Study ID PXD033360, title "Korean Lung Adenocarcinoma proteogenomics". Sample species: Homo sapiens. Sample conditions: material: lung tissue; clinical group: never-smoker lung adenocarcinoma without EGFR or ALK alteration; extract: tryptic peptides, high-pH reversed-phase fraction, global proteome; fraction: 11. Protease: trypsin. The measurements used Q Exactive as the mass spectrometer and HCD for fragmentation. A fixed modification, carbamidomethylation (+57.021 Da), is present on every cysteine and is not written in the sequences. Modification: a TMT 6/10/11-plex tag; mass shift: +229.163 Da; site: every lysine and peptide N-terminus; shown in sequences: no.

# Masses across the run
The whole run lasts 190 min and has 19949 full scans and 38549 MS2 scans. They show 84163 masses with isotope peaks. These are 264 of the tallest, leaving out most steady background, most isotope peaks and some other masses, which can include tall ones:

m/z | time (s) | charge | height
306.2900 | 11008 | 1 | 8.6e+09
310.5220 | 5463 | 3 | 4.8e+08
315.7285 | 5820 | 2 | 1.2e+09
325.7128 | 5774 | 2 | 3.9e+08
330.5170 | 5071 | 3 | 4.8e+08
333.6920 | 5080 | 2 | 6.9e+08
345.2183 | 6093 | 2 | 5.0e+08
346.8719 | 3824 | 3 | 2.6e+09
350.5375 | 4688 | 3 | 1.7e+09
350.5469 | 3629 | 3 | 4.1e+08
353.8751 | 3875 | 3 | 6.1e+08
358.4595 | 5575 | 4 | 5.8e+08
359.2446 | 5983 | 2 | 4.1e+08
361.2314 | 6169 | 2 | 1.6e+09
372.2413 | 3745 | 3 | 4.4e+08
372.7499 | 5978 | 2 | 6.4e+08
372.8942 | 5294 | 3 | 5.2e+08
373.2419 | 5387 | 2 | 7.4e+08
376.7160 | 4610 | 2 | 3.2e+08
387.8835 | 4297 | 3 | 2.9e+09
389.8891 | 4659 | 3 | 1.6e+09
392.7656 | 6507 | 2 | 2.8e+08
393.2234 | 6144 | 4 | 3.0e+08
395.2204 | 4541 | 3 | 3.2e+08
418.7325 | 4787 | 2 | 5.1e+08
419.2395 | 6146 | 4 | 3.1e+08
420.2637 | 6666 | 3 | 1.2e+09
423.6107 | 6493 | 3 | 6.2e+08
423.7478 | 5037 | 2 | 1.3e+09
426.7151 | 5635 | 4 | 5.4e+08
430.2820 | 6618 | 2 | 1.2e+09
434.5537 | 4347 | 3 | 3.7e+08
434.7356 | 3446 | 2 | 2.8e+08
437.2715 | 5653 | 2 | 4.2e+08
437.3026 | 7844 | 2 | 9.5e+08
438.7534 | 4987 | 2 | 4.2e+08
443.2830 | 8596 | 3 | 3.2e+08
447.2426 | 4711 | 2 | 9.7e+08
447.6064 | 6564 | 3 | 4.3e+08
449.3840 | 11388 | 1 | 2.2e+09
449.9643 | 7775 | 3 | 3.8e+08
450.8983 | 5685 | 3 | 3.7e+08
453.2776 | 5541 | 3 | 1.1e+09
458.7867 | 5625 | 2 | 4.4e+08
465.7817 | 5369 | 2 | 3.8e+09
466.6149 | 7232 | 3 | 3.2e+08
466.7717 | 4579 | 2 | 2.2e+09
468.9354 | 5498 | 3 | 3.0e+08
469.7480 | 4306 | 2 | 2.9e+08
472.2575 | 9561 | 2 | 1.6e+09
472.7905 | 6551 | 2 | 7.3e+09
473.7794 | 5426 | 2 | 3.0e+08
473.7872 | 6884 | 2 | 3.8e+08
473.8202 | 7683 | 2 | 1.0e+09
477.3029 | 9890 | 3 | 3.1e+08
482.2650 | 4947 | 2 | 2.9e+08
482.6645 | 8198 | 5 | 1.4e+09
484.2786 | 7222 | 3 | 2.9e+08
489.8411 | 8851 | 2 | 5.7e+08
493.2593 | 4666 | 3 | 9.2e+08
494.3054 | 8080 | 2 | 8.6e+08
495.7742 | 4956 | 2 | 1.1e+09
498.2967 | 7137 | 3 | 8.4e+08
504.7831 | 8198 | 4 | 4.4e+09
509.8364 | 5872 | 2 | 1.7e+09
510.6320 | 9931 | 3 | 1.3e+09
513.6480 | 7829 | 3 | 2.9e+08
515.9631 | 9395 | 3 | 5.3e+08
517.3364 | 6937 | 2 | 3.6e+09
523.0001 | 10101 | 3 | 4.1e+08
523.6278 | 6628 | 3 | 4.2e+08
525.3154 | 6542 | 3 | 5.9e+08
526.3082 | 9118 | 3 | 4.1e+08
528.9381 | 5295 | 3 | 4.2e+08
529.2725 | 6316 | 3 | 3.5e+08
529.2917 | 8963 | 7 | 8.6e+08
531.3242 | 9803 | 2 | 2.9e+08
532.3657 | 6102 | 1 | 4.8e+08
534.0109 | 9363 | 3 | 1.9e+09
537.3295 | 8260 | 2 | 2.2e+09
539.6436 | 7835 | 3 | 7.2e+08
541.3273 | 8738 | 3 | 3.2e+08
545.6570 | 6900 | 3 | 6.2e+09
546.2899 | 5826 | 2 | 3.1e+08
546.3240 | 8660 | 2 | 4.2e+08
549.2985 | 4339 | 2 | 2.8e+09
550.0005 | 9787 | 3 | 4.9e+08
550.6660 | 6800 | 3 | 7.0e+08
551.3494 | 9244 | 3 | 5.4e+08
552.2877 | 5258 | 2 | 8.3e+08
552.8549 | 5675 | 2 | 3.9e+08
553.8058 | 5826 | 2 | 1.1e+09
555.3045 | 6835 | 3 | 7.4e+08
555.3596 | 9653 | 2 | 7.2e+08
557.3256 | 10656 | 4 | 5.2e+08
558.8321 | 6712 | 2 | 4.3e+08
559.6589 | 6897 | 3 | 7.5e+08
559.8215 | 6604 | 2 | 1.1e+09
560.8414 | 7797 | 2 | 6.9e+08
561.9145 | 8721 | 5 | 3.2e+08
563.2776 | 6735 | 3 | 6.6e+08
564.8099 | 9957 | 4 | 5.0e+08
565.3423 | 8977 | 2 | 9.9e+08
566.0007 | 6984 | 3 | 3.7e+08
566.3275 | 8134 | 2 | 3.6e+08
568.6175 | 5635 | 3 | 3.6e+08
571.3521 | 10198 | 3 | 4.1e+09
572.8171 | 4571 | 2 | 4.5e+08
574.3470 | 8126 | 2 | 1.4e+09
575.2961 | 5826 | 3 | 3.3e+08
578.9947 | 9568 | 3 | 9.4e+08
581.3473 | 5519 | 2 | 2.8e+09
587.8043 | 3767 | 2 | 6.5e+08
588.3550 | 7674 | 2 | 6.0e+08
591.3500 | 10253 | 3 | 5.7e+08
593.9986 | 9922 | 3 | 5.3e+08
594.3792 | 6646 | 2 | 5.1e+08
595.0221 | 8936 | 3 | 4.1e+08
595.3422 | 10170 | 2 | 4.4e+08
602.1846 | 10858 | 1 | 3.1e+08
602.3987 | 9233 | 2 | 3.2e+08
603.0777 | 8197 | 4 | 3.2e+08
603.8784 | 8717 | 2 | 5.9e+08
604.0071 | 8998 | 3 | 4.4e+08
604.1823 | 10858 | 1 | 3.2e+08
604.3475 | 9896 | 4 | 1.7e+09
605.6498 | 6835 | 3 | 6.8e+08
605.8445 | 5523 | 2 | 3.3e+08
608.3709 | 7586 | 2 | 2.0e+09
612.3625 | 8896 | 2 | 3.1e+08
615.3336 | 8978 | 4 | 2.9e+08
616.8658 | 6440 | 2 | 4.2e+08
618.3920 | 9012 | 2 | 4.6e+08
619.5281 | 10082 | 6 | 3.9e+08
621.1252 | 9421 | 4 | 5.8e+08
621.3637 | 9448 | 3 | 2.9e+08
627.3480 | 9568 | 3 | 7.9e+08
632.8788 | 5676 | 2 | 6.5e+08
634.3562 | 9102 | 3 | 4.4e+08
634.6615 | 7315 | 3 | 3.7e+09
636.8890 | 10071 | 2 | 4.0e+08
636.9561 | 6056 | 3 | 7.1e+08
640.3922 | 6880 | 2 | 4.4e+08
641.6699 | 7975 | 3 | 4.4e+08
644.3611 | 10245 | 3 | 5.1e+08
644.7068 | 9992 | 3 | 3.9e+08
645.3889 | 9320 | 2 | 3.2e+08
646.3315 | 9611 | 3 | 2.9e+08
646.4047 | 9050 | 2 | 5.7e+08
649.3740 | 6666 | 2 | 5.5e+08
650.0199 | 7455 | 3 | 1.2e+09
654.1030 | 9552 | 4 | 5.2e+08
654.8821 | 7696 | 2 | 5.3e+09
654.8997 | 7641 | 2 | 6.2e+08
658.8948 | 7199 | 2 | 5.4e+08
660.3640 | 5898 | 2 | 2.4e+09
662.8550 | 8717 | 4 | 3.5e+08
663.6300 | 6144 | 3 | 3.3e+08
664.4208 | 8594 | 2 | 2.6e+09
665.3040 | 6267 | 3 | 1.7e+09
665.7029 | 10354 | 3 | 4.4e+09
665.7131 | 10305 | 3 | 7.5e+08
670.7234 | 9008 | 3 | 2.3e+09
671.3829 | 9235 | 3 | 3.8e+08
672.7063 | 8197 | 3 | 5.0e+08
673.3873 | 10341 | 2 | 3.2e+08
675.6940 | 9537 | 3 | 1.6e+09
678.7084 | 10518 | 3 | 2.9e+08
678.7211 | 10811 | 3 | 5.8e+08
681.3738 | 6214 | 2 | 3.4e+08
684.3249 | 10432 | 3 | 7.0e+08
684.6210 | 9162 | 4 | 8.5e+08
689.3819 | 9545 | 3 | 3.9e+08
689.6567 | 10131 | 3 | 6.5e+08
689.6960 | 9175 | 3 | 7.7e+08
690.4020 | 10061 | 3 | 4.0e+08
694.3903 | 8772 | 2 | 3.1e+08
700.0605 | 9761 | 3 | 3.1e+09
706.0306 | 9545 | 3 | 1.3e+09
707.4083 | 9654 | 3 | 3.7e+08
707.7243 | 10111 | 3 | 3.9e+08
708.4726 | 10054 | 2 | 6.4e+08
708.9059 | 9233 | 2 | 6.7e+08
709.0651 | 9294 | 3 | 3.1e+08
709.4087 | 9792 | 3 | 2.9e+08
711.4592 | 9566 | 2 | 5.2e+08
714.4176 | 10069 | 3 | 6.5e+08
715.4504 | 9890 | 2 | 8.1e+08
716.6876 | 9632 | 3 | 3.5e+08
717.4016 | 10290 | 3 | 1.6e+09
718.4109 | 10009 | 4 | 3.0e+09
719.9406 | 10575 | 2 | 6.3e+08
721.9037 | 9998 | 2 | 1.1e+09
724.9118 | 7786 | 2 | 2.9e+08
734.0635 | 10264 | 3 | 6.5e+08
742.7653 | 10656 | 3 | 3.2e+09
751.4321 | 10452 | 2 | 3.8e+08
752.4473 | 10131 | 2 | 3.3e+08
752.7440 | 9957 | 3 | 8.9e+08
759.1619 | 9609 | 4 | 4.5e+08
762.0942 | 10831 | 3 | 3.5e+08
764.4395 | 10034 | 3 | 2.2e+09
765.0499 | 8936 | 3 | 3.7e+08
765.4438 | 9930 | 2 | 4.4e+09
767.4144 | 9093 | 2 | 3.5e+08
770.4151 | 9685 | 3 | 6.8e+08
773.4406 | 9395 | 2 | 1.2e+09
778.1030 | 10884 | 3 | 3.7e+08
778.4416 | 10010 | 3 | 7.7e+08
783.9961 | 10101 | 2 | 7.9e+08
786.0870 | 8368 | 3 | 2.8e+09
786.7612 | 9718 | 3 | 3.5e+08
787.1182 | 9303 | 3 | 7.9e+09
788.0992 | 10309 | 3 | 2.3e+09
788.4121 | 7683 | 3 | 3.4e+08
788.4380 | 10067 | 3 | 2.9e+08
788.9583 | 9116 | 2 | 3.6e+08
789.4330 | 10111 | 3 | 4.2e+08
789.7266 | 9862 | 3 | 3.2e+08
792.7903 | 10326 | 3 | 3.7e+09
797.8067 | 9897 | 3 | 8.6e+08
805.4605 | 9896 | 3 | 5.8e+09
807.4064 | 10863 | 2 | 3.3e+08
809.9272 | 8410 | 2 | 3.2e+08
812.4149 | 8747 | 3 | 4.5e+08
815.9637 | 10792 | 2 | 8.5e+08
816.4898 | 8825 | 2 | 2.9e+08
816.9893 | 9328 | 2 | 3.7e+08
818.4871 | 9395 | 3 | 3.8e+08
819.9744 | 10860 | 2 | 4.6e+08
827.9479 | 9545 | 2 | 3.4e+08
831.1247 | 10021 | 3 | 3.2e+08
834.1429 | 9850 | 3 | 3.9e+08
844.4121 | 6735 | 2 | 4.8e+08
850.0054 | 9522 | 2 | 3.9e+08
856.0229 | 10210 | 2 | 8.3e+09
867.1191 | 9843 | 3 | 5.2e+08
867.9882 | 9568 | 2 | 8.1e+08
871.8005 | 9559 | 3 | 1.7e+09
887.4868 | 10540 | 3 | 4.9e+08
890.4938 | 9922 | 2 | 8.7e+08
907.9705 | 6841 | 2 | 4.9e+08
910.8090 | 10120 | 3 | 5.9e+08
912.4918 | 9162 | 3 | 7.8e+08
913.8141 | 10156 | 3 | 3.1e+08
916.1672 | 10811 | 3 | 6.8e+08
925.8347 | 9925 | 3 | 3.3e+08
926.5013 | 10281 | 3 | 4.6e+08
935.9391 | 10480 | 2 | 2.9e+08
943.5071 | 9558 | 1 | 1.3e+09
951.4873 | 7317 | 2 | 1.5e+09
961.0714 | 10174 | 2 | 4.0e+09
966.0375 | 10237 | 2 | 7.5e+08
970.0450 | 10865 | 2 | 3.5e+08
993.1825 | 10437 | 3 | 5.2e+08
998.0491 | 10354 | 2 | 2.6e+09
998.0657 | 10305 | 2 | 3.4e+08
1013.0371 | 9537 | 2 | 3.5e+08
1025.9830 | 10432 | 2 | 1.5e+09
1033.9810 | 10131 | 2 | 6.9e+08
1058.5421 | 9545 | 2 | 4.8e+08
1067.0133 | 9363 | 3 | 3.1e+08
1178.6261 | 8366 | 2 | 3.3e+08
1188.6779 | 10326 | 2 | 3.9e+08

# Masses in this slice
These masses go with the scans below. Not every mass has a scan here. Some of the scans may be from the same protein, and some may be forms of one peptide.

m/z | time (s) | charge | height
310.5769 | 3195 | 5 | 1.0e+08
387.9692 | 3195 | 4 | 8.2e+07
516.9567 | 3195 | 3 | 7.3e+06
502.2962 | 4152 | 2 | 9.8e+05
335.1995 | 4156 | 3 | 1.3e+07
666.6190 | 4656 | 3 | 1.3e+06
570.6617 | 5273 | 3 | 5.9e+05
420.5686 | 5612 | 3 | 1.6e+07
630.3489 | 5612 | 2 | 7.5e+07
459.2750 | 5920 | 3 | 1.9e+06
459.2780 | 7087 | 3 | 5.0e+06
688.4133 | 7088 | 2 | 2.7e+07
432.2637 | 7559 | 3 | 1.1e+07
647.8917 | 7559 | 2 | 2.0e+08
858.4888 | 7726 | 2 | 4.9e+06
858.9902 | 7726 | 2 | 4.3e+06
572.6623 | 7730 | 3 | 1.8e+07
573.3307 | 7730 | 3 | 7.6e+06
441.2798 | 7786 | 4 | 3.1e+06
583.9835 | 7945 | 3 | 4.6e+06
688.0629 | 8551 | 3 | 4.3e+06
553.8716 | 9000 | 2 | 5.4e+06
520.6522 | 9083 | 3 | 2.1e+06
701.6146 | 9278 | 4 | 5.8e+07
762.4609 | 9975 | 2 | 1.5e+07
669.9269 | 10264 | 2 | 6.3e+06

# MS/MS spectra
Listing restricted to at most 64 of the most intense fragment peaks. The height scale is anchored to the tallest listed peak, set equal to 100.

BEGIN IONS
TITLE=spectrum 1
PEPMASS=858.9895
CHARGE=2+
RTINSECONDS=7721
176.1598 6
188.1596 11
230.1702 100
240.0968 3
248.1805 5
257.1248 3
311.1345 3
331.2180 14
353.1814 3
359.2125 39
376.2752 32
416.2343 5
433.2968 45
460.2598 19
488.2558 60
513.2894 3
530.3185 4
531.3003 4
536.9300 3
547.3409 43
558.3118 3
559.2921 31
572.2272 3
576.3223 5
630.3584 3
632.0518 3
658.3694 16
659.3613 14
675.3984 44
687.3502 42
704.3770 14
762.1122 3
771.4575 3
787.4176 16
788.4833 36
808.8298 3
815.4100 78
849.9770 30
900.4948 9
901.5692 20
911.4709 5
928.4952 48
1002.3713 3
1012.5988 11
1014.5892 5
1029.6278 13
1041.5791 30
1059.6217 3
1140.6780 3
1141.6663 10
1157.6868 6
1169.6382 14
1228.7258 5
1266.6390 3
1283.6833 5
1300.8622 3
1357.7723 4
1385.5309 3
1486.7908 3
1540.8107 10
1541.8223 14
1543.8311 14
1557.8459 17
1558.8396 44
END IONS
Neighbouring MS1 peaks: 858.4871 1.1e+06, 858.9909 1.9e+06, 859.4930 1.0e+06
Matched peaks: {"376.2752": "y1", "433.2968": "y2", "547.3409": "y3", "675.3984": "y4", "788.4833": "y5", "901.5692": "y6", "1029.6278": "y7", "1157.6868": "y8", "1228.7258": "y9", "1357.7723": "y10", "359.2125": "b1", "488.2558": "b2", "559.2921": "b3", "687.3502": "b4", "815.4100": "b5", "928.4952": "b6", "1041.5791": "b7", "1169.6382": "b8", "1283.6833": "b9", "530.3185": "y3-NH3", "658.3694": "y4-NH3", "771.4575": "y5-NH3", "1012.5988": "y7-NH3", "911.4709": "b6-NH3", "331.2180": "a1", "460.2598": "a2", "531.3003": "a3", "659.3613": "a4", "787.4176": "a5", "900.4948": "a6", "849.9770": "precursor-NH3^2", "257.1248": "internal QQ", "230.1702": "cleaved tag"}
Hits:
  EEAQQLLQNGK via the M+1 peak: 99%

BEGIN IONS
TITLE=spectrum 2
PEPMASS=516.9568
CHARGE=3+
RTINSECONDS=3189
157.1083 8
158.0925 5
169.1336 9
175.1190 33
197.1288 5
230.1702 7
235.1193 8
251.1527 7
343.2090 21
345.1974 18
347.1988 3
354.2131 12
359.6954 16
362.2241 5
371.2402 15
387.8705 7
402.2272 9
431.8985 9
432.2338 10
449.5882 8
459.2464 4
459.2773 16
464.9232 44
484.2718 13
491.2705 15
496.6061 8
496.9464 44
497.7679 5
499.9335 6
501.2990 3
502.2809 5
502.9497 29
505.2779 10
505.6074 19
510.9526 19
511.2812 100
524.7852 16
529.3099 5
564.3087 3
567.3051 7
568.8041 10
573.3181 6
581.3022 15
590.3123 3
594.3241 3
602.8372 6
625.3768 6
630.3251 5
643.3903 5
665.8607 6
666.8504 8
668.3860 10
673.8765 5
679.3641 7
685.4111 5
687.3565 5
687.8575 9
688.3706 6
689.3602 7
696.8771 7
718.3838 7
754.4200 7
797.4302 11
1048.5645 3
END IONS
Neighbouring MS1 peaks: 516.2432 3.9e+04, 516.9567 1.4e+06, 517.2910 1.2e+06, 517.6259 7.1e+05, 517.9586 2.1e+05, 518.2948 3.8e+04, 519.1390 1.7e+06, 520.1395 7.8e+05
Matched peaks: {"175.1190": "y1", "371.2402": "y3", "685.4111": "y6", "343.2090": "y6^2", "1048.5645": "y9", "524.7852": "y9^2", "602.8372": "y10^2", "402.2272": "y10^3", "345.1974": "b1", "501.2990": "b2", "251.1527": "b2^2", "157.1083": "y1-H2O", "158.0925": "y1-NH3", "354.2131": "y3-NH3", "668.3860": "y6-NH3", "797.4302": "y7-NH3", "594.3241": "y10-NH3^2", "484.2718": "b2-NH3", "718.3838": "b4-NH3", "359.6954": "b4-NH3^2", "581.3022": "b8-NH3^2", "679.3641": "b10-NH3^2", "510.9526": "precursor-H2O^3", "511.2812": "precursor-NH3^3", "169.1336": "internal PV-CO", "197.1288": "internal PV", "235.1193": "internal PH", "230.1702": "cleaved tag"}
Hits:
  DRPHEGTRPVR: 99%

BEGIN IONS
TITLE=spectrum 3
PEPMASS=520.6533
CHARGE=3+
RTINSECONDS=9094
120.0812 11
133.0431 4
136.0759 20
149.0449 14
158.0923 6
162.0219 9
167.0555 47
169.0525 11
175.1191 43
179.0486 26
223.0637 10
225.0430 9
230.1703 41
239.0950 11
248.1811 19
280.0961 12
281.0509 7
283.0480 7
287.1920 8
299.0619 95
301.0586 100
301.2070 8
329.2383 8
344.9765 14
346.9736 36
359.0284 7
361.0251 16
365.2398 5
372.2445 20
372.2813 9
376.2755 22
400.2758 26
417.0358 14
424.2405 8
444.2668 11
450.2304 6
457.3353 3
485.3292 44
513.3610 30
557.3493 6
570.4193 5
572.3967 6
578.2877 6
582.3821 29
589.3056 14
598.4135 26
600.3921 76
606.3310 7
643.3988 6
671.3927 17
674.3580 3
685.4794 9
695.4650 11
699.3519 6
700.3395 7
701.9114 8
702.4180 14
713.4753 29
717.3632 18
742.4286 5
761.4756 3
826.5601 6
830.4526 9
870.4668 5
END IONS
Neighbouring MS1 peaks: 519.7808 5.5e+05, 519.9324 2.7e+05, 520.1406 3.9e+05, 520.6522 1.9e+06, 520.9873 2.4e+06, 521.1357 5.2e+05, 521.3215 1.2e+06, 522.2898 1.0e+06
Matched peaks: {"175.1191": "y1", "606.3310": "y5", "424.2405": "y7^2", "287.1920": "b1", "400.2758": "b2", "513.3610": "b3", "600.3921": "b4", "713.4753": "b5", "826.5601": "b6", "158.0923": "y1-NH3", "589.3056": "y5-NH3", "717.3632": "y6-NH3", "830.4526": "y7-NH3", "582.3821": "b4-H2O", "695.4650": "b5-H2O", "372.2813": "a2", "572.3967": "a4", "685.4794": "a5", "230.1703": "cleaved tag"}
Hits:
  GILSLIQSSTRR: 99%

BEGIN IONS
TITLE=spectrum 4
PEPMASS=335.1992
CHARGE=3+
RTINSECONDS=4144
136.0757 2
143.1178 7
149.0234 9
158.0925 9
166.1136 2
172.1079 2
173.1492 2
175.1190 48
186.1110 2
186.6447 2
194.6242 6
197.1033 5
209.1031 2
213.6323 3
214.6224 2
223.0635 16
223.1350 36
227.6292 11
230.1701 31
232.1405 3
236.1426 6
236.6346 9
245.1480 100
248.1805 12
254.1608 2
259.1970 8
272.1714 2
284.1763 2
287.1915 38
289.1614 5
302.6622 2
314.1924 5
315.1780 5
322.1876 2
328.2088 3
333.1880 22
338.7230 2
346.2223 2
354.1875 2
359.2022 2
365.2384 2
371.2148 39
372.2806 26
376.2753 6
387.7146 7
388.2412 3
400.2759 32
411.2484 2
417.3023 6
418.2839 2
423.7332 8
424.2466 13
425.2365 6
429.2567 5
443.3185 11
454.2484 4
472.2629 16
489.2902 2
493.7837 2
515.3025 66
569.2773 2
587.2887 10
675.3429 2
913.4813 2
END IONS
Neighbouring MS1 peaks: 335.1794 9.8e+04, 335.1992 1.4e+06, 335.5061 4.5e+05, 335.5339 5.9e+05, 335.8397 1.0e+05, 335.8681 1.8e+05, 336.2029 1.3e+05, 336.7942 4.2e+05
Matched peaks: {"175.1190": "y1", "166.1136": "y2^2", "388.2412": "y3", "194.6242": "y3^2", "489.2902": "y4", "245.1480": "y4^2", "302.6622": "y5^2", "359.2022": "y6^2", "287.1915": "b1", "400.2759": "b2", "515.3025": "b3", "158.0925": "y1-NH3", "314.1924": "y2-NH3", "371.2148": "y3-NH3", "186.1110": "y3-NH3^2", "472.2629": "y4-NH3", "236.1426": "y4-H2O^2", "236.6346": "y4-NH3^2", "587.2887": "y5-NH3", "259.1970": "a1", "372.2806": "a2", "315.1780": "internal TGR", "230.1701": "cleaved tag"}
Hits:
  GLDTGRR: 99%

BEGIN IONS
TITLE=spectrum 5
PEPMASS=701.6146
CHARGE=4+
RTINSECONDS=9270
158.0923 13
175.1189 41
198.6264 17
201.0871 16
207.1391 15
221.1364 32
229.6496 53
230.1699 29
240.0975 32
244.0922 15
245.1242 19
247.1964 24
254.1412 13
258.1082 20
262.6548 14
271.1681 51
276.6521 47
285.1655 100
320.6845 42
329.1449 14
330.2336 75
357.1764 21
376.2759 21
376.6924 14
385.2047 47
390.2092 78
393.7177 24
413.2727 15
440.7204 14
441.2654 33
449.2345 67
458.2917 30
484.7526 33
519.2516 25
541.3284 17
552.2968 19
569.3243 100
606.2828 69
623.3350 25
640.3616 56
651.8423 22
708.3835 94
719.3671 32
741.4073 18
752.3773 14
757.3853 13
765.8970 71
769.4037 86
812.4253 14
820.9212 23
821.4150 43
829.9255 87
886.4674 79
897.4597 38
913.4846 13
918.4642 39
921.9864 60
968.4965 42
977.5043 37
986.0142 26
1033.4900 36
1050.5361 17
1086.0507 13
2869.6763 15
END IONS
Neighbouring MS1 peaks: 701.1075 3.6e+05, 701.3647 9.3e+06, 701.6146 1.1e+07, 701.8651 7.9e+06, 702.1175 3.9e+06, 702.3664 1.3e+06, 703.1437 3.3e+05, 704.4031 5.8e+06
Matched peaks: {"175.1189": "y1", "390.2092": "y4", "519.2516": "y5", "606.2828": "y6", "719.3671": "y7", "918.4642": "y9", "1033.4900": "y10", "651.8423": "y12^2", "708.3835": "y13^2", "765.8970": "y14^2", "829.9255": "y15^2", "886.4674": "y16^2", "921.9864": "y17^2", "986.0142": "y18^2", "1050.5361": "y19^2", "1086.0507": "y20^2", "158.0923": "y1-NH3", "245.1242": "y2-NH3", "757.3853": "y14-NH3^2", "820.9212": "y15-H2O^2", "821.4150": "y15-NH3^2", "977.5043": "y18-NH3^2", "441.2654": "b2-CH4SO", "569.3243": "b3-CH4SO", "640.3616": "b4-CH4SO", "769.4037": "b5-CH4SO", "897.4597": "b6-CH4SO", "968.4965": "b7-CH4SO", "201.0871": "internal AE", "240.0975": "internal EQ-H2O", "244.0922": "internal QD", "258.1082": "internal EQ", "329.1449": "internal QAE", "357.1764": "internal LQD", "230.1699": "cleaved tag"}
Hits:
  M[Oxidation]QQAEQALQDILRDAQISEGASR: 90%

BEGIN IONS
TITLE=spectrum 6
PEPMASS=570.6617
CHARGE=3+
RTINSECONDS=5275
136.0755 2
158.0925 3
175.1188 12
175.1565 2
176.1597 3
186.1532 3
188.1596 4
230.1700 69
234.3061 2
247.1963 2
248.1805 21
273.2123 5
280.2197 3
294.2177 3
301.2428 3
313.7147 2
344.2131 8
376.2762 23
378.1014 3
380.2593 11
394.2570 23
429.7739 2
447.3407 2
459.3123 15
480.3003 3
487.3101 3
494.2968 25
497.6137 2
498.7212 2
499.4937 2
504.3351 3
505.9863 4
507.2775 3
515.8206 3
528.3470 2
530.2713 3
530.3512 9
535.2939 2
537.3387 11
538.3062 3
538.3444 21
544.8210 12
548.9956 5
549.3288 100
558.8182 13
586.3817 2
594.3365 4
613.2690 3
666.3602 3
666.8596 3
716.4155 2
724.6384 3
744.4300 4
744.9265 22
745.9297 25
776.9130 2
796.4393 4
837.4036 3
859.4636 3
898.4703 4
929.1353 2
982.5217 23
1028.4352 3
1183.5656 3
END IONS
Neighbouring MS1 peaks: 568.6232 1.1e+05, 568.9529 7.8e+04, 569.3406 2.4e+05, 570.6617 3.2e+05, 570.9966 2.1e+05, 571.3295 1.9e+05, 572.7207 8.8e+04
Matched peaks: {"376.2762": "y1", "294.2177": "b1^2", "394.2570": "b3^2", "429.7739": "b4^2", "494.2968": "b5^2", "558.8182": "b6^2", "459.3123": "y2-CH4SO", "530.3512": "y3-CH4SO", "549.3288": "precursor-CH4SO^3", "230.1700": "cleaved tag"}
Hits:
  KAEAEEAM[Oxidation]K: 99%

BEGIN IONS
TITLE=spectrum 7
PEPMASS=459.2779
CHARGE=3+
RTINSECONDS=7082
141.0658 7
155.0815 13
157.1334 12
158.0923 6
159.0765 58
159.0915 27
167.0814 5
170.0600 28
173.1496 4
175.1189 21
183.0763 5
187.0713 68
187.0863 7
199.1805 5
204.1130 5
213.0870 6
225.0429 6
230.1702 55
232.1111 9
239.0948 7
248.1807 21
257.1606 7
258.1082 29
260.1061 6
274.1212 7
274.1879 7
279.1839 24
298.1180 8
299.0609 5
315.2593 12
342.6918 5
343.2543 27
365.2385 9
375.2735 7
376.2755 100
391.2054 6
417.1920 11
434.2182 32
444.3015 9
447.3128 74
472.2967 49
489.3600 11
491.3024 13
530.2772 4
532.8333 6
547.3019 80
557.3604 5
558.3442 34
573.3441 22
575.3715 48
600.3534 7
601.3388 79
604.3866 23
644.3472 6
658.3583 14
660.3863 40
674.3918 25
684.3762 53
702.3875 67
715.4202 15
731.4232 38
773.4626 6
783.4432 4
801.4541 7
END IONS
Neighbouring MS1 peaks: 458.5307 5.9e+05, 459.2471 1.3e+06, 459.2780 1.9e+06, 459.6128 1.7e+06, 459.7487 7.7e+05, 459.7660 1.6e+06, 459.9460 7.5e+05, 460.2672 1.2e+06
Matched peaks: {"376.2755": "y1", "447.3128": "y2", "575.3715": "y3", "343.2543": "b1", "472.2967": "b2", "601.3388": "b3", "702.3875": "b4", "801.4541": "b5", "557.3604": "y3-H2O", "558.3442": "y3-NH3", "684.3762": "b4-H2O", "783.4432": "b5-H2O", "315.2593": "a1", "444.3015": "a2", "573.3441": "a3", "674.3918": "a4", "773.4626": "a5", "230.1702": "cleaved tag"}
Hits:
  LEETVQAK: 99%

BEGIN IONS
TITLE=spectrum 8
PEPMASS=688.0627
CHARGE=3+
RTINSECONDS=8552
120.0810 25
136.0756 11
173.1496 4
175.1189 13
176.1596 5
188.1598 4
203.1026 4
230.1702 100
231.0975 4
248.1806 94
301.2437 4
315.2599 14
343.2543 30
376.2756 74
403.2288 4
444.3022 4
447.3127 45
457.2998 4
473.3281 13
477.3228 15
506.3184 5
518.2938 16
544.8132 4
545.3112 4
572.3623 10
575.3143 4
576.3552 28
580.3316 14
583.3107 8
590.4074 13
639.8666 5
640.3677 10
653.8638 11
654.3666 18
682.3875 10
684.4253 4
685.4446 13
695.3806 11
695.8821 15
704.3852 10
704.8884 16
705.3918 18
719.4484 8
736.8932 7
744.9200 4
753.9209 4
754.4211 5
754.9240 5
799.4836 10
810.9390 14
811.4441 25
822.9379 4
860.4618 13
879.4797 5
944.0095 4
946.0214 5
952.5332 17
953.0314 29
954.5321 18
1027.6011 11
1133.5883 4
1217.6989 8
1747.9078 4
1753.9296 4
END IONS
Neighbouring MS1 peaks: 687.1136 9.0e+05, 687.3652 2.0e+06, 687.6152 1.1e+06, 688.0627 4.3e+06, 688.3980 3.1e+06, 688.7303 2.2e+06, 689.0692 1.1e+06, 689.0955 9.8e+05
Matched peaks: {"376.2756": "y1", "477.3228": "y2", "590.4074": "y3", "719.4484": "y4", "879.4797": "y5", "518.2938": "y6^2", "860.4618": "y12^2", "343.2543": "b1", "444.3022": "b2", "572.3623": "b3", "685.4446": "b4", "799.4836": "b5", "1027.6011": "b7", "736.8932": "b10^2", "1133.5883": "y7-NH3", "315.2599": "a1", "682.3875": "precursor-NH3^3", "230.1702": "cleaved tag"}
Hits:
  LTQLNLDRCELTK: 99%

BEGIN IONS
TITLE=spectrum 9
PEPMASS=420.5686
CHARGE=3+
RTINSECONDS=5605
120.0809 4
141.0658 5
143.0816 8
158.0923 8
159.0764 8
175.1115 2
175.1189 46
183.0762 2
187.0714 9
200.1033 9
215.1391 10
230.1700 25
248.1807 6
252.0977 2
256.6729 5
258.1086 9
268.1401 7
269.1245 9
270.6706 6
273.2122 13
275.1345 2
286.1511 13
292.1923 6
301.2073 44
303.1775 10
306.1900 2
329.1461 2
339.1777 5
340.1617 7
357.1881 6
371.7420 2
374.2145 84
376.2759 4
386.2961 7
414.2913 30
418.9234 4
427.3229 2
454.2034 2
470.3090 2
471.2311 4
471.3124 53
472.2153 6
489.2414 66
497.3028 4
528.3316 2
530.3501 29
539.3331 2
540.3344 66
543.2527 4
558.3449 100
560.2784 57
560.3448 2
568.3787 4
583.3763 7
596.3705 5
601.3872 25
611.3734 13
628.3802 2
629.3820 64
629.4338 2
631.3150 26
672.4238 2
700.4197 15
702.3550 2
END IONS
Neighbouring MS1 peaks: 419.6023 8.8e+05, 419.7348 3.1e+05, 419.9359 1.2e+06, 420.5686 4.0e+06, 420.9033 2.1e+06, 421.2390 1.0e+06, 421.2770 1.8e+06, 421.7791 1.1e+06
Matched peaks: {"175.1189": "y1", "303.1775": "y2", "374.2145": "y3", "489.2414": "y4", "560.2784": "y5", "631.3150": "y6", "702.3550": "y7", "301.2073": "b1", "414.2913": "b2", "471.3124": "b3", "558.3449": "b4", "629.3820": "b5", "700.4197": "b6", "158.0923": "y1-NH3", "286.1511": "y2-NH3", "357.1881": "y3-NH3", "471.2311": "y4-H2O", "472.2153": "y4-NH3", "543.2527": "y5-NH3", "540.3344": "b4-H2O", "611.3734": "b5-H2O", "273.2122": "a1", "386.2961": "a2", "530.3501": "a4", "601.3872": "a5", "672.4238": "a6", "141.0658": "internal SA-H2O", "143.0816": "internal AA", "159.0764": "internal SA", "187.0714": "internal AD", "200.1033": "internal AQ", "258.1086": "internal AAD", "329.1461": "internal AAAD", "230.1700": "cleaved tag"}
Hits:
  ALGSAAADAQR: 99%

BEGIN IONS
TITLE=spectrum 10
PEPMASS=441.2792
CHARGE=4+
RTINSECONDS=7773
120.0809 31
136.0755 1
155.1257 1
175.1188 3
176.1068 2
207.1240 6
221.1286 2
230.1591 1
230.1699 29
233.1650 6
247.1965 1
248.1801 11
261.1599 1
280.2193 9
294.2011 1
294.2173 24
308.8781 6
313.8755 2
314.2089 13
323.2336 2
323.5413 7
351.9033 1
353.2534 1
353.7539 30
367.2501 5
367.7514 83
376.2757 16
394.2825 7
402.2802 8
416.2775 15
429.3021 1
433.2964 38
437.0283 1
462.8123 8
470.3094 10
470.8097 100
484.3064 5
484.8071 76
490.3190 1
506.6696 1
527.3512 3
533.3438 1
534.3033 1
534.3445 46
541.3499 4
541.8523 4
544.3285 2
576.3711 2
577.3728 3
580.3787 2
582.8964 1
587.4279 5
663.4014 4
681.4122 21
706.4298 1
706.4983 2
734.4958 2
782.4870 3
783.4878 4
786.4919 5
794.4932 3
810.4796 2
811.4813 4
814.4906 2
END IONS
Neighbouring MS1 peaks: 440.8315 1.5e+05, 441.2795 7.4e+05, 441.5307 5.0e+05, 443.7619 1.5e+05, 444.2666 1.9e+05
Matched peaks: {"376.2757": "y1", "433.2964": "y2", "534.3445": "y3", "681.4122": "y4", "794.4932": "y5", "587.4279": "b1", "294.2173": "b1^2", "734.4958": "b2", "367.7514": "b2^2", "416.2775": "b3^2", "484.8071": "b4^2", "323.5413": "b4^3", "541.3499": "b5^2", "663.4014": "y4-H2O", "706.4983": "a2", "233.1650": "internal LF-CO", "261.1599": "internal LF", "120.0809": "immonium F", "230.1699": "cleaved tag", "541.8523": "b5^2 M+1"}
Hits:
  KFPHLFTGK: 99%

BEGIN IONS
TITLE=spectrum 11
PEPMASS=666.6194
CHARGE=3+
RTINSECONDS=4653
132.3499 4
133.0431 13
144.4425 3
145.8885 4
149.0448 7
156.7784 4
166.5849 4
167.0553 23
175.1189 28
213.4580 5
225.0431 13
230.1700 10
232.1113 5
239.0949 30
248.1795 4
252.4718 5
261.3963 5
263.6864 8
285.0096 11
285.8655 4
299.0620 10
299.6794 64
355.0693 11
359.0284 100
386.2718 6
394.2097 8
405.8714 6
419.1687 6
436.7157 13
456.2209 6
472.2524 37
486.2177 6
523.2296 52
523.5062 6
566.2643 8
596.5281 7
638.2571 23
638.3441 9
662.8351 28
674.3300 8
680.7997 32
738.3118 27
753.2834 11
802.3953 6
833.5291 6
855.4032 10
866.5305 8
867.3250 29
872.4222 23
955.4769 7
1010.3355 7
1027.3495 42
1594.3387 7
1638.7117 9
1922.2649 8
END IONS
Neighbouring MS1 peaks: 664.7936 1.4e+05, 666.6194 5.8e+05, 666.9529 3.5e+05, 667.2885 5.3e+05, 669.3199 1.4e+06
Matched peaks: {"175.1189": "y1", "523.2296": "y4", "638.2571": "y5", "753.2834": "y6", "867.3250": "y8", "1027.3495": "y9", "386.2718": "b1", "299.6794": "b3^2", "872.4222": "b6", "436.7157": "b6^2", "566.2643": "b8^2", "680.7997": "b11^2", "738.3118": "b12^2", "419.1687": "y3-NH3", "1010.3355": "y9-NH3", "638.3441": "b4-NH3", "855.4032": "b6-NH3", "133.0431": "immonium C(cam)", "230.1700": "cleaved tag"}
Hits:
  RPDGCGVCGGDDSTCR: 99%

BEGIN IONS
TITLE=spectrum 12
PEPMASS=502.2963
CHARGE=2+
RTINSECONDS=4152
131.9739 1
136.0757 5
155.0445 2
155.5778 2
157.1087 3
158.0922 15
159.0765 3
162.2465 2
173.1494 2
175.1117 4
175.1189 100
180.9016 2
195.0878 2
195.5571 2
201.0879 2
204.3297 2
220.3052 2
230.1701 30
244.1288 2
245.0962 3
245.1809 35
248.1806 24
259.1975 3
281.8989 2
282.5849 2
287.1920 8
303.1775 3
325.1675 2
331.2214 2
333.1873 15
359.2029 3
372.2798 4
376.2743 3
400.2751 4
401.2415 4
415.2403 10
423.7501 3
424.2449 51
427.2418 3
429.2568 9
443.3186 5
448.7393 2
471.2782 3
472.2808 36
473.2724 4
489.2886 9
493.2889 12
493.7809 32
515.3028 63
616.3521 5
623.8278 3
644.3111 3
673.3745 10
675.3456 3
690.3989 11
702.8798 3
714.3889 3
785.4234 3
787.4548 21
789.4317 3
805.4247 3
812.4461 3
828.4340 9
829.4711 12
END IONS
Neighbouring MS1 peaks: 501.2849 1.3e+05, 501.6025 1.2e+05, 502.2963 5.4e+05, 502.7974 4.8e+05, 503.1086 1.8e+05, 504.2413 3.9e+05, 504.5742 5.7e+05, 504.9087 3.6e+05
Same neutral mass as scan 4, at another charge and at about the same time. Recurring here: scan 4's b1, b2, b3, y1, y4 and y6^2.
Matched peaks: {"175.1189": "y1", "331.2214": "y2", "489.2886": "y4", "359.2029": "y6^2", "287.1920": "b1", "400.2751": "b2", "515.3028": "b3", "616.3521": "b4", "673.3745": "b5", "829.4711": "b6", "415.2403": "b6^2", "157.1087": "y1-H2O", "158.0922": "y1-NH3", "471.2782": "y4-H2O", "812.4461": "b6-NH3", "259.1975": "a1", "372.2798": "a2", "493.2889": "precursor-H2O^2", "493.7809": "precursor-NH3^2", "159.0765": "internal TG", "230.1701": "cleaved tag"}
Hits:
  GLDTGRR: 90%

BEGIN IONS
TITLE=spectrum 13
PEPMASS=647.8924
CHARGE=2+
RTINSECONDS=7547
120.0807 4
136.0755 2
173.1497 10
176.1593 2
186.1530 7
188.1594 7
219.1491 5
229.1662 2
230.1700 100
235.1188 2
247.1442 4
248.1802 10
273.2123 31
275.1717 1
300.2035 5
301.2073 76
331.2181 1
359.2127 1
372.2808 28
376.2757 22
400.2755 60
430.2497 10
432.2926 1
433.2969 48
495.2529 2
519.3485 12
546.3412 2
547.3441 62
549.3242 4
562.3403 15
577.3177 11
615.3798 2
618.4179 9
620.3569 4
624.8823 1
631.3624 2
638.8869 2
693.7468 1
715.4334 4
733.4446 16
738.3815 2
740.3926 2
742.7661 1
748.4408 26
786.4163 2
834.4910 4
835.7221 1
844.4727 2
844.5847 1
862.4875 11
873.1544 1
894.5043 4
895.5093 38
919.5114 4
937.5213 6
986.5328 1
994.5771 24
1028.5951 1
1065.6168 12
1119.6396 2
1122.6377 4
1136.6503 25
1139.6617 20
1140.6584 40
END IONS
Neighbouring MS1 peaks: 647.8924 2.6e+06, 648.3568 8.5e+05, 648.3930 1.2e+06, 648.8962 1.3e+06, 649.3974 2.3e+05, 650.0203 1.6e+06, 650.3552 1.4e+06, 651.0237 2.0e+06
Matched peaks: {"376.2757": "y1", "433.2969": "y2", "562.3403": "y3", "748.4408": "y5", "895.5093": "y6", "994.5771": "y7", "301.2073": "b1", "400.2755": "b2", "547.3441": "b3", "733.4446": "b5", "862.4875": "b6", "919.5114": "b7", "631.3624": "y4-H2O", "715.4334": "b5-H2O", "844.4727": "b6-H2O", "273.2123": "a1", "372.2808": "a2", "519.3485": "a3", "834.4910": "a6", "638.8869": "precursor-H2O^2", "219.1491": "internal VF-CO", "247.1442": "internal VF", "120.0807": "immonium F", "230.1700": "cleaved tag"}
Hits:
  AVFVSEGK: 99%

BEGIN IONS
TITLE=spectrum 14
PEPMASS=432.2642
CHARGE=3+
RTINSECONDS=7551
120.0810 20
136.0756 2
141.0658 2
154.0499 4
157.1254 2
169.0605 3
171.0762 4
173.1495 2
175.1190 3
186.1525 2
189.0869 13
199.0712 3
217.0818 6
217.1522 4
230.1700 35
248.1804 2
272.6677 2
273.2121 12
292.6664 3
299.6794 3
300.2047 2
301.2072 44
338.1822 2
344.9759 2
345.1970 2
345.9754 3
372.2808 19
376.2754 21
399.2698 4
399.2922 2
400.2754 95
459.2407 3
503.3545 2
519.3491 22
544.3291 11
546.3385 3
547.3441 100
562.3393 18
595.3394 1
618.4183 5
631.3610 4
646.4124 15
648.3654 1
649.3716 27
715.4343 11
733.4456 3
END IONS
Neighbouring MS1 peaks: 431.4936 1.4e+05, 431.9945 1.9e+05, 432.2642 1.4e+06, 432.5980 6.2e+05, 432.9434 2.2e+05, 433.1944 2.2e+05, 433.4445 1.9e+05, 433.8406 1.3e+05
The same neutral mass as scan 13, at another charge and at about the same time. The peaks in common include scan 13's b1, b2, b3, b5, y1 and y3.
Matched peaks: {"376.2754": "y1", "217.1522": "y2^2", "562.3393": "y3", "649.3716": "y4", "301.2072": "b1", "400.2754": "b2", "547.3441": "b3", "646.4124": "b4", "733.4456": "b5", "544.3291": "y3-H2O", "272.6677": "y3-H2O^2", "631.3610": "y4-H2O", "715.4343": "b5-H2O", "273.2121": "a1", "372.2808": "a2", "519.3491": "a3", "618.4183": "a4", "189.0869": "internal SE-CO", "199.0712": "internal SE-H2O", "217.0818": "internal SE", "120.0810": "immonium F", "230.1700": "cleaved tag"}
Hits:
  AVFVSEGK: 99%

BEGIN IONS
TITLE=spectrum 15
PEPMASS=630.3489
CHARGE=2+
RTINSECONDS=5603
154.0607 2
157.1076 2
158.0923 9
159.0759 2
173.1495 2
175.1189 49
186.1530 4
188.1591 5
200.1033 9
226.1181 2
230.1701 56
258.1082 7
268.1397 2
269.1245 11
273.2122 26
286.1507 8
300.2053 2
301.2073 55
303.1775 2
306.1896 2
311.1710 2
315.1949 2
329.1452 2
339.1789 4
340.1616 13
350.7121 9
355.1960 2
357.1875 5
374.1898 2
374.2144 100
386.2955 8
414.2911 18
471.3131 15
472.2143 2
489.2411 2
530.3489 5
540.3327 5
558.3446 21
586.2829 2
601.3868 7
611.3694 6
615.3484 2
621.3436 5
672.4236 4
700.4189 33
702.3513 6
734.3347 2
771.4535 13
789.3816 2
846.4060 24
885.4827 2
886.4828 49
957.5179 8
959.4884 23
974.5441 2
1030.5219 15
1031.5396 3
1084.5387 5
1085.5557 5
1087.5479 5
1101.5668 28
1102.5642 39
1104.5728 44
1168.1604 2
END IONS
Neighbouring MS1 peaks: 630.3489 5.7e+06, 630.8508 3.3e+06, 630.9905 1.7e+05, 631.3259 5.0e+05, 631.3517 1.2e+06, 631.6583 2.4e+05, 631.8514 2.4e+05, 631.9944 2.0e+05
The same neutral mass as scan 9, in a different charge state and at about the same time. Recurring here: that scan's b3, b4, b6, y1, y2, y3, y4 and y7.
Matched peaks: {"175.1189": "y1", "303.1775": "y2", "374.2144": "y3", "489.2411": "y4", "702.3513": "y7", "789.3816": "y8", "846.4060": "y9", "959.4884": "y10", "301.2073": "b1", "414.2911": "b2", "471.3131": "b3", "558.3446": "b4", "700.4189": "b6", "771.4535": "b7", "886.4828": "b8", "957.5179": "b9", "157.1076": "y1-H2O", "158.0923": "y1-NH3", "286.1507": "y2-NH3", "357.1875": "y3-NH3", "472.2143": "y4-NH3", "540.3327": "b4-H2O", "611.3694": "b5-H2O", "273.2122": "a1", "386.2955": "a2", "530.3489": "a4", "672.4236": "a6", "621.3436": "precursor-H2O^2", "159.0759": "internal SA", "200.1033": "internal AQ", "258.1082": "internal AAD", "329.1452": "internal AAAD", "230.1701": "cleaved tag"}
Hits:
  ALGSAAADAQR: 99%

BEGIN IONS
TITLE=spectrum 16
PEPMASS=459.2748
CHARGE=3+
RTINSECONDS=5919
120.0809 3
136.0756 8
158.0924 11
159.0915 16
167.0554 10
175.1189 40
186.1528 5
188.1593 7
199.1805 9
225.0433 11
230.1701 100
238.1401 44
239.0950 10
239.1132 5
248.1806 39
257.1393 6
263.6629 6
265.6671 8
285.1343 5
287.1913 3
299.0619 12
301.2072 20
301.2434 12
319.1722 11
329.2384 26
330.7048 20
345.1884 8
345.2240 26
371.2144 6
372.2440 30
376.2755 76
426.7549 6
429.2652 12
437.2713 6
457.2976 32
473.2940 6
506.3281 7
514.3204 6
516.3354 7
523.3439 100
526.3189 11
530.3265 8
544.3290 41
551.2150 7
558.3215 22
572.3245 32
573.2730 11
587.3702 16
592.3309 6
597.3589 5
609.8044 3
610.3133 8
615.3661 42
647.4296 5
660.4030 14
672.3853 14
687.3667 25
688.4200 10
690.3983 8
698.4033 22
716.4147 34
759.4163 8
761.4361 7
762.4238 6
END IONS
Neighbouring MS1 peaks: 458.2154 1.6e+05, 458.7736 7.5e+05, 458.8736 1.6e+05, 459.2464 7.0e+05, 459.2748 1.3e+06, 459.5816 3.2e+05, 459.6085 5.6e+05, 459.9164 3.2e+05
Matched peaks: {"376.2755": "y1", "523.3439": "y2", "660.4030": "y3", "330.7048": "y3^2", "329.2384": "b1", "457.2976": "b2", "544.3290": "b3", "615.3661": "b4", "716.4147": "b5", "526.3189": "b3-H2O", "597.3589": "b4-H2O", "698.4033": "b5-H2O", "301.2434": "a1", "516.3354": "a3", "587.3702": "a4", "688.4200": "a5", "120.0809": "immonium F", "230.1701": "cleaved tag"}
Hits:
  VQSATHFK: 99%

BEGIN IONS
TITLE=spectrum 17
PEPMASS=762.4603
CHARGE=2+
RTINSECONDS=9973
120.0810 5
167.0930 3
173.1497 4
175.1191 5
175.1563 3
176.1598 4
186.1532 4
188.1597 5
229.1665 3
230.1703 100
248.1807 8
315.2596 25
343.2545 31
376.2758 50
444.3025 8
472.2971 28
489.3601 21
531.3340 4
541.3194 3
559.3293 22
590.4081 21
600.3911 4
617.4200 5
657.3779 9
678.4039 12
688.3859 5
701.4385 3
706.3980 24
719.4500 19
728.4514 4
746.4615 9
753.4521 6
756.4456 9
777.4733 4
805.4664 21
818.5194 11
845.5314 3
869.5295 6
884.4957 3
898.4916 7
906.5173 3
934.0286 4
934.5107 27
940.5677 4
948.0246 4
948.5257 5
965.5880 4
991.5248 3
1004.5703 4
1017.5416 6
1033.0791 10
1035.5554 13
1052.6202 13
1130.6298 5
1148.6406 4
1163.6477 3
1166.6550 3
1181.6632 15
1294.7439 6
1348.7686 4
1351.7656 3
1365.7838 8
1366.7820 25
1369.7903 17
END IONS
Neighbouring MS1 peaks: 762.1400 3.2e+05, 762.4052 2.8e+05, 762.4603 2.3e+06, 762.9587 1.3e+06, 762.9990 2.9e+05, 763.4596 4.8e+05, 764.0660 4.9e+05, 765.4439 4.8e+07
Matched peaks: {"376.2758": "y1", "489.3601": "y2", "590.4081": "y3", "719.4500": "y4", "818.5194": "y5", "965.5880": "y6", "1052.6202": "y7", "1181.6632": "y8", "343.2545": "b1", "472.2971": "b2", "559.3293": "b3", "706.3980": "b4", "805.4664": "b5", "934.5107": "b6", "1035.5554": "b7", "1148.6406": "b8", "701.4385": "y4-H2O", "1163.6477": "y8-H2O", "541.3194": "b3-H2O", "688.3859": "b4-H2O", "1017.5416": "b7-H2O", "1130.6298": "b8-H2O", "315.2596": "a1", "444.3025": "a2", "531.3340": "a3", "678.4039": "a4", "777.4733": "a5", "906.5173": "a6", "753.4521": "precursor-H2O^2", "120.0810": "immonium F", "230.1703": "cleaved tag"}
Hits:
  IESFVETLK: 99%

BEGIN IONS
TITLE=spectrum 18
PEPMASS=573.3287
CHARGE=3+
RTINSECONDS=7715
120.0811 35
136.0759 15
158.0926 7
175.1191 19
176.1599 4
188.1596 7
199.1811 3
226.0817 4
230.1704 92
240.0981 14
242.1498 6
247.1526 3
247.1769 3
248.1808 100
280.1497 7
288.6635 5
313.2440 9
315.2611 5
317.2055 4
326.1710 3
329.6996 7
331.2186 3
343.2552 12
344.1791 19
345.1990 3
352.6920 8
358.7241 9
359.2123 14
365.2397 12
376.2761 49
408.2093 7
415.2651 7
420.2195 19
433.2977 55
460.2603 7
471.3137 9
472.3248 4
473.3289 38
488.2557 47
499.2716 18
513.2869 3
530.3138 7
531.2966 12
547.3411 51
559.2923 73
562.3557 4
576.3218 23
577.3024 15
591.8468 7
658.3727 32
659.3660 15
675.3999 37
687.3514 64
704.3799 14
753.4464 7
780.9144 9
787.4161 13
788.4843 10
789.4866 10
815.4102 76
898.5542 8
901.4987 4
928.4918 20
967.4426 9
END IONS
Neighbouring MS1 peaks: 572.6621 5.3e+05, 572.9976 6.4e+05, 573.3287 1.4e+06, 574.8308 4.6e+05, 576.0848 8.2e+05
Matched peaks: {"376.2761": "y1", "433.2977": "y2", "547.3411": "y3", "675.3999": "y4", "788.4843": "y5", "359.2123": "b1", "488.2557": "b2", "559.2923": "b3", "687.3514": "b4", "815.4102": "b5", "928.4918": "b6", "530.3138": "y3-NH3", "658.3727": "y4-NH3", "331.2186": "a1", "460.2603": "a2", "531.2966": "a3", "787.4161": "a5", "242.1498": "internal QL", "230.1704": "cleaved tag", "789.4866": "y5 M+1"}
Hits:
  EEAQQLLQNGK via the M+2 peak: 99%

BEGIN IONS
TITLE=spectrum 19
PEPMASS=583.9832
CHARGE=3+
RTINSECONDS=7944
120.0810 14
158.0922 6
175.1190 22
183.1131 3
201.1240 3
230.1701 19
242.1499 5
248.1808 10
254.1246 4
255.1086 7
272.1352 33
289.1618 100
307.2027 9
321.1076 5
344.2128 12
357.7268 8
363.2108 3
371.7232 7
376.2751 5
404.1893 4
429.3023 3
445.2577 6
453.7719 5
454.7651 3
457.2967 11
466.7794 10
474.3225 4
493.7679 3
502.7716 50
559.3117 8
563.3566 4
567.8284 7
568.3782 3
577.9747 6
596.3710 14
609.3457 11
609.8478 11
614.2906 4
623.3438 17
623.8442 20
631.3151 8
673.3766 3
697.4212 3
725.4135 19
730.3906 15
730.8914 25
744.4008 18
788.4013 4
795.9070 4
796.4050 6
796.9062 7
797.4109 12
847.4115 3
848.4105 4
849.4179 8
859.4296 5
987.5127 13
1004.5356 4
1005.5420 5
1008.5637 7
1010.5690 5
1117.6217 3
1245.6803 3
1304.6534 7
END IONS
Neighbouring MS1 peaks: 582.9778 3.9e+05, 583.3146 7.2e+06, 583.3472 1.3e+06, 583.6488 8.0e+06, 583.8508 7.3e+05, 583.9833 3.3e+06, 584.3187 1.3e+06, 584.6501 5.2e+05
Matched peaks: {"175.1190": "y1", "289.1618": "y2", "404.1893": "y3", "631.3151": "y5", "744.4008": "y6", "859.4296": "y7", "344.2128": "b1", "457.2967": "b2", "307.2027": "b3^2", "371.7232": "b4^2", "445.2577": "b5^2", "1004.5356": "b6", "502.7716": "b6^2", "1117.6217": "b7", "559.3117": "b7^2", "1245.6803": "b8", "623.3438": "b8^2", "730.3906": "b10^2", "158.0922": "y1-NH3", "272.1352": "y2-NH3", "614.2906": "y5-NH3", "596.3710": "b3-NH3", "725.4135": "b4-NH3", "363.2108": "b4-NH3^2", "987.5127": "b6-NH3", "493.7679": "b6-H2O^2", "429.3023": "a2", "242.1499": "internal LQ", "120.0810": "immonium F", "230.1701": "cleaved tag", "623.8442": "b8^2 M+1", "730.8914": "b10^2 M+1", "1005.5420": "b6 M+1"}
Hits:
  NLREFDLQVDNR via the M+2 peak: 99%

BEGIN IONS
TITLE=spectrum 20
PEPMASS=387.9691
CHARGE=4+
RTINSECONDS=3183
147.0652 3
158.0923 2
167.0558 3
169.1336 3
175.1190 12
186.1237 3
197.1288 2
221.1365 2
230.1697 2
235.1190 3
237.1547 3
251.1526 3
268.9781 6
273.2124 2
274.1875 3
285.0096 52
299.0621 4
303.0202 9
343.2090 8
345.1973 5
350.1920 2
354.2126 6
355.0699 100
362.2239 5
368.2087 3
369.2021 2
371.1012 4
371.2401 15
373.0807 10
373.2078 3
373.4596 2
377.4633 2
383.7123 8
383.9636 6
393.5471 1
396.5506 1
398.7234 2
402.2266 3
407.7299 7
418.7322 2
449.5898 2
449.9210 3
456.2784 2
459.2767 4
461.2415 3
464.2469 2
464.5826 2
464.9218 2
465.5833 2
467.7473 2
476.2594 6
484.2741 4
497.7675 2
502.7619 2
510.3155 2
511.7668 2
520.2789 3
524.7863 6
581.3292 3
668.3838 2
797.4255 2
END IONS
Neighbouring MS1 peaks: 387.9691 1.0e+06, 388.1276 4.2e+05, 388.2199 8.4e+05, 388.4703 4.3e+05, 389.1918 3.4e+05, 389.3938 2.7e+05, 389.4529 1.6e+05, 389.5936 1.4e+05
Same neutral mass as scan 2, at another charge and at about the same time. Recurring here: scan 2's b1, b2^2, y1, y3, y6^2, y9^2 and y10^3.
Matched peaks: {"175.1190": "y1", "274.1875": "y2", "371.2401": "y3", "186.1237": "y3^2", "343.2090": "y6^2", "407.7299": "y7^2", "476.2594": "y8^2", "524.7863": "y9^2", "350.1920": "y9^3", "402.2266": "y10^3", "345.1973": "b1", "251.1526": "b2^2", "368.2087": "b4^2", "461.2415": "b6^2", "511.7668": "b7^2", "393.5471": "b8^3", "158.0923": "y1-NH3", "354.2126": "y3-NH3", "510.3155": "y4-NH3", "668.3838": "y6-NH3", "797.4255": "y7-NH3", "398.7234": "y7-H2O^2", "467.7473": "y8-NH3^2", "484.2741": "b2-NH3", "581.3292": "b3-NH3", "502.7619": "b7-H2O^2", "383.7123": "precursor-NH3^4", "230.1697": "cleaved tag", "383.9636": "precursor-NH3^4 M+1"}
Hits:
  DRPHEGTRPVR: 99%

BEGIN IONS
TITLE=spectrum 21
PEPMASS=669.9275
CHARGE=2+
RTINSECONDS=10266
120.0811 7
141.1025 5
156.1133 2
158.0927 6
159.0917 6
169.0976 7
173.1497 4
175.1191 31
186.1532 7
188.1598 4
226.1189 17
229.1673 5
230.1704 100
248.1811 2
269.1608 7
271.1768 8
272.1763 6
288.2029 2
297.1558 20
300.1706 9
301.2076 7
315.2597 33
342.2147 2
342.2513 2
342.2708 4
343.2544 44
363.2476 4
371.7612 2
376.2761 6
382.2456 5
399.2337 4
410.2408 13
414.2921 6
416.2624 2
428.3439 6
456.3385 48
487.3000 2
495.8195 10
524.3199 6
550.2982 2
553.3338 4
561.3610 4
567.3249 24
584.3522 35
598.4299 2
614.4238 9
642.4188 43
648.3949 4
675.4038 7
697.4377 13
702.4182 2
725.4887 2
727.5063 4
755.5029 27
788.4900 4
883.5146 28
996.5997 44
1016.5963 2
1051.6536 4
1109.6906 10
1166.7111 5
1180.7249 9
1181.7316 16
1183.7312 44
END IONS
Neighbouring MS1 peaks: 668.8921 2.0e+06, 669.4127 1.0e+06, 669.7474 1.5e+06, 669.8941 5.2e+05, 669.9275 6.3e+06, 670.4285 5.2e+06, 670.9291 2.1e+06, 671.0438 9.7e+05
Matched peaks: {"175.1191": "y1", "288.2029": "y2", "416.2624": "y4", "487.3000": "y5", "584.3522": "y6", "697.4377": "y7", "883.5146": "y8", "996.5997": "y9", "343.2544": "b1", "456.3385": "b2", "642.4188": "b3", "755.5029": "b4", "1051.6536": "b8", "158.0927": "y1-NH3", "271.1768": "y2-NH3", "342.2147": "y3-NH3", "399.2337": "y4-NH3", "567.3249": "y6-NH3", "315.2597": "a1", "428.3439": "a2", "614.4238": "a3", "727.5063": "a4", "141.1025": "internal PA-CO", "169.0976": "internal PA", "226.1189": "internal PAG", "272.1763": "internal LW-CO", "297.1558": "internal PAGA", "300.1706": "internal LW", "410.2408": "internal PAGAL", "159.0917": "immonium W", "230.1704": "cleaved tag"}
Hits:
  ILWIPAGALR: 99%

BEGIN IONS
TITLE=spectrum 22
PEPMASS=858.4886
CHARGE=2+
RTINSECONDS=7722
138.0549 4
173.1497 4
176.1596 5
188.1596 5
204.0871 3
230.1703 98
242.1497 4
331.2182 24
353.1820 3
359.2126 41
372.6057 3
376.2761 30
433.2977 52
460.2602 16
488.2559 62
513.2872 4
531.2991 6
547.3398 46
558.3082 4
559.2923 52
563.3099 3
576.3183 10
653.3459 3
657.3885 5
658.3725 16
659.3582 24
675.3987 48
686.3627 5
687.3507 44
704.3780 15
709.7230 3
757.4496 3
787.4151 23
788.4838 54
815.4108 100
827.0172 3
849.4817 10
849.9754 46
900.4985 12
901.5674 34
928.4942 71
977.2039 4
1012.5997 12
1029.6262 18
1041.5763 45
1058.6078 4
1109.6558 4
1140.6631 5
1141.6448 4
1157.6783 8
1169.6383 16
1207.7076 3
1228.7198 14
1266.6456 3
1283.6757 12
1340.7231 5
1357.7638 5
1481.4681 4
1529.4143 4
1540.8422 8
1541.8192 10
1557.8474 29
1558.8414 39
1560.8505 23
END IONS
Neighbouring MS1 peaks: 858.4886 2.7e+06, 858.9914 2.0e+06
Matched peaks: {"376.2761": "y1", "433.2977": "y2", "547.3398": "y3", "675.3987": "y4", "788.4838": "y5", "901.5674": "y6", "1029.6262": "y7", "1157.6783": "y8", "1228.7198": "y9", "1357.7638": "y10", "359.2126": "b1", "488.2559": "b2", "559.2923": "b3", "687.3507": "b4", "815.4108": "b5", "928.4942": "b6", "1041.5763": "b7", "1169.6383": "b8", "1283.6757": "b9", "657.3885": "y4-H2O", "658.3725": "y4-NH3", "1012.5997": "y7-NH3", "1140.6631": "y8-NH3", "1266.6456": "b9-NH3", "331.2182": "a1", "460.2602": "a2", "531.2991": "a3", "659.3582": "a4", "787.4151": "a5", "900.4985": "a6", "1141.6448": "a8", "849.4817": "precursor-H2O^2", "849.9754": "precursor-NH3^2", "242.1497": "internal QL", "230.1703": "cleaved tag"}
Hits:
  EEAQQLLQNGK: 99%

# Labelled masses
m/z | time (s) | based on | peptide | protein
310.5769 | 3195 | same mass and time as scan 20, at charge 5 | DRPHEGTRPVR | CORO1A
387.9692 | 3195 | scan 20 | DRPHEGTRPVR | CORO1A
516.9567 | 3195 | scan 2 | DRPHEGTRPVR | CORO1A
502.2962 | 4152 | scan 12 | GLDTGRR | CORO1A
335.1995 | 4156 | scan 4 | GLDTGRR | CORO1A
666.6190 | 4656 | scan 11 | RPDGCGVCGGDDSTCR | ADAMTSL4
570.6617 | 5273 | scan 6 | KAEAEEAM[Oxidation]K | LAMC2
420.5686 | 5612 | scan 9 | ALGSAAADAQR | LAMC2
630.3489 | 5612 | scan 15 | ALGSAAADAQR | LAMC2
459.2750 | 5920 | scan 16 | VQSATHFK | VPS4A (or a close relative)
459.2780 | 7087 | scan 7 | LEETVQAK | CORO1A
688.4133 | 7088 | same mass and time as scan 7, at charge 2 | LEETVQAK | CORO1A
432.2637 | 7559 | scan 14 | AVFVSEGK | CORO1A
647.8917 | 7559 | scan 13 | AVFVSEGK | CORO1A
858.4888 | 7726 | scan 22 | EEAQQLLQNGK | LAMC2
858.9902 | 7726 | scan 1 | EEAQQLLQNGK via the M+1 peak | LAMC2
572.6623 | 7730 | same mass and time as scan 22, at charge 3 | EEAQQLLQNGK | LAMC2
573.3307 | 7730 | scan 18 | EEAQQLLQNGK via the M+2 peak | LAMC2
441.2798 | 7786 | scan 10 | KFPHLFTGK | VPS4A (or a close relative)
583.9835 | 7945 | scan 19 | NLREFDLQVDNR via the M+2 peak | LAMC2
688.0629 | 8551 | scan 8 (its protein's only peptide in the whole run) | LTQLNLDRCELTK | GP1BA (rests on one peptide)
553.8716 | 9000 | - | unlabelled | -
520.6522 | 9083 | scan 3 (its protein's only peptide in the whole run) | GILSLIQSSTRR | MFF (rests on one peptide)
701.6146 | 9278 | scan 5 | M[Oxidation]QQAEQALQDILRDAQISEGASR | LAMC2
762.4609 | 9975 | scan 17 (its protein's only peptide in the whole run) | IESFVETLK | EIF2B2 (rests on one peptide)
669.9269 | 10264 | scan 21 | ILWIPAGALR | ADAMTSL4

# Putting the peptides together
- Scans 1, 5, 6, 9, 15, 18, 19 and 22: 5 peptides of Laminin subunit gamma-2 (LAMC2, Q13753). These scans cover residues 653-675, 904-914, 954-974 and 996-1006 of its 1193 residues.
- Scans 2, 4, 7, 12, 13, 14 and 20: 4 peptides of Coronin-1A (CORO1A, P31146). These scans cover residues 215-233, 409-415 and 454-461 of its 461 residues.
- Scans 10 and 16: 2 peptides of Vacuolar protein sorting-associated protein 4A (VPS4A, Q9UN37). These scans cover residues 148-156 and 349-356 of its 437 residues. Each could also come from a close relative.
- Scans 11 and 21: 2 peptides of ADAMTS-like protein 4 (ADAMTSL4, Q6UY14). These scans cover residues 470-485 and 503-512 of its 1074 residues.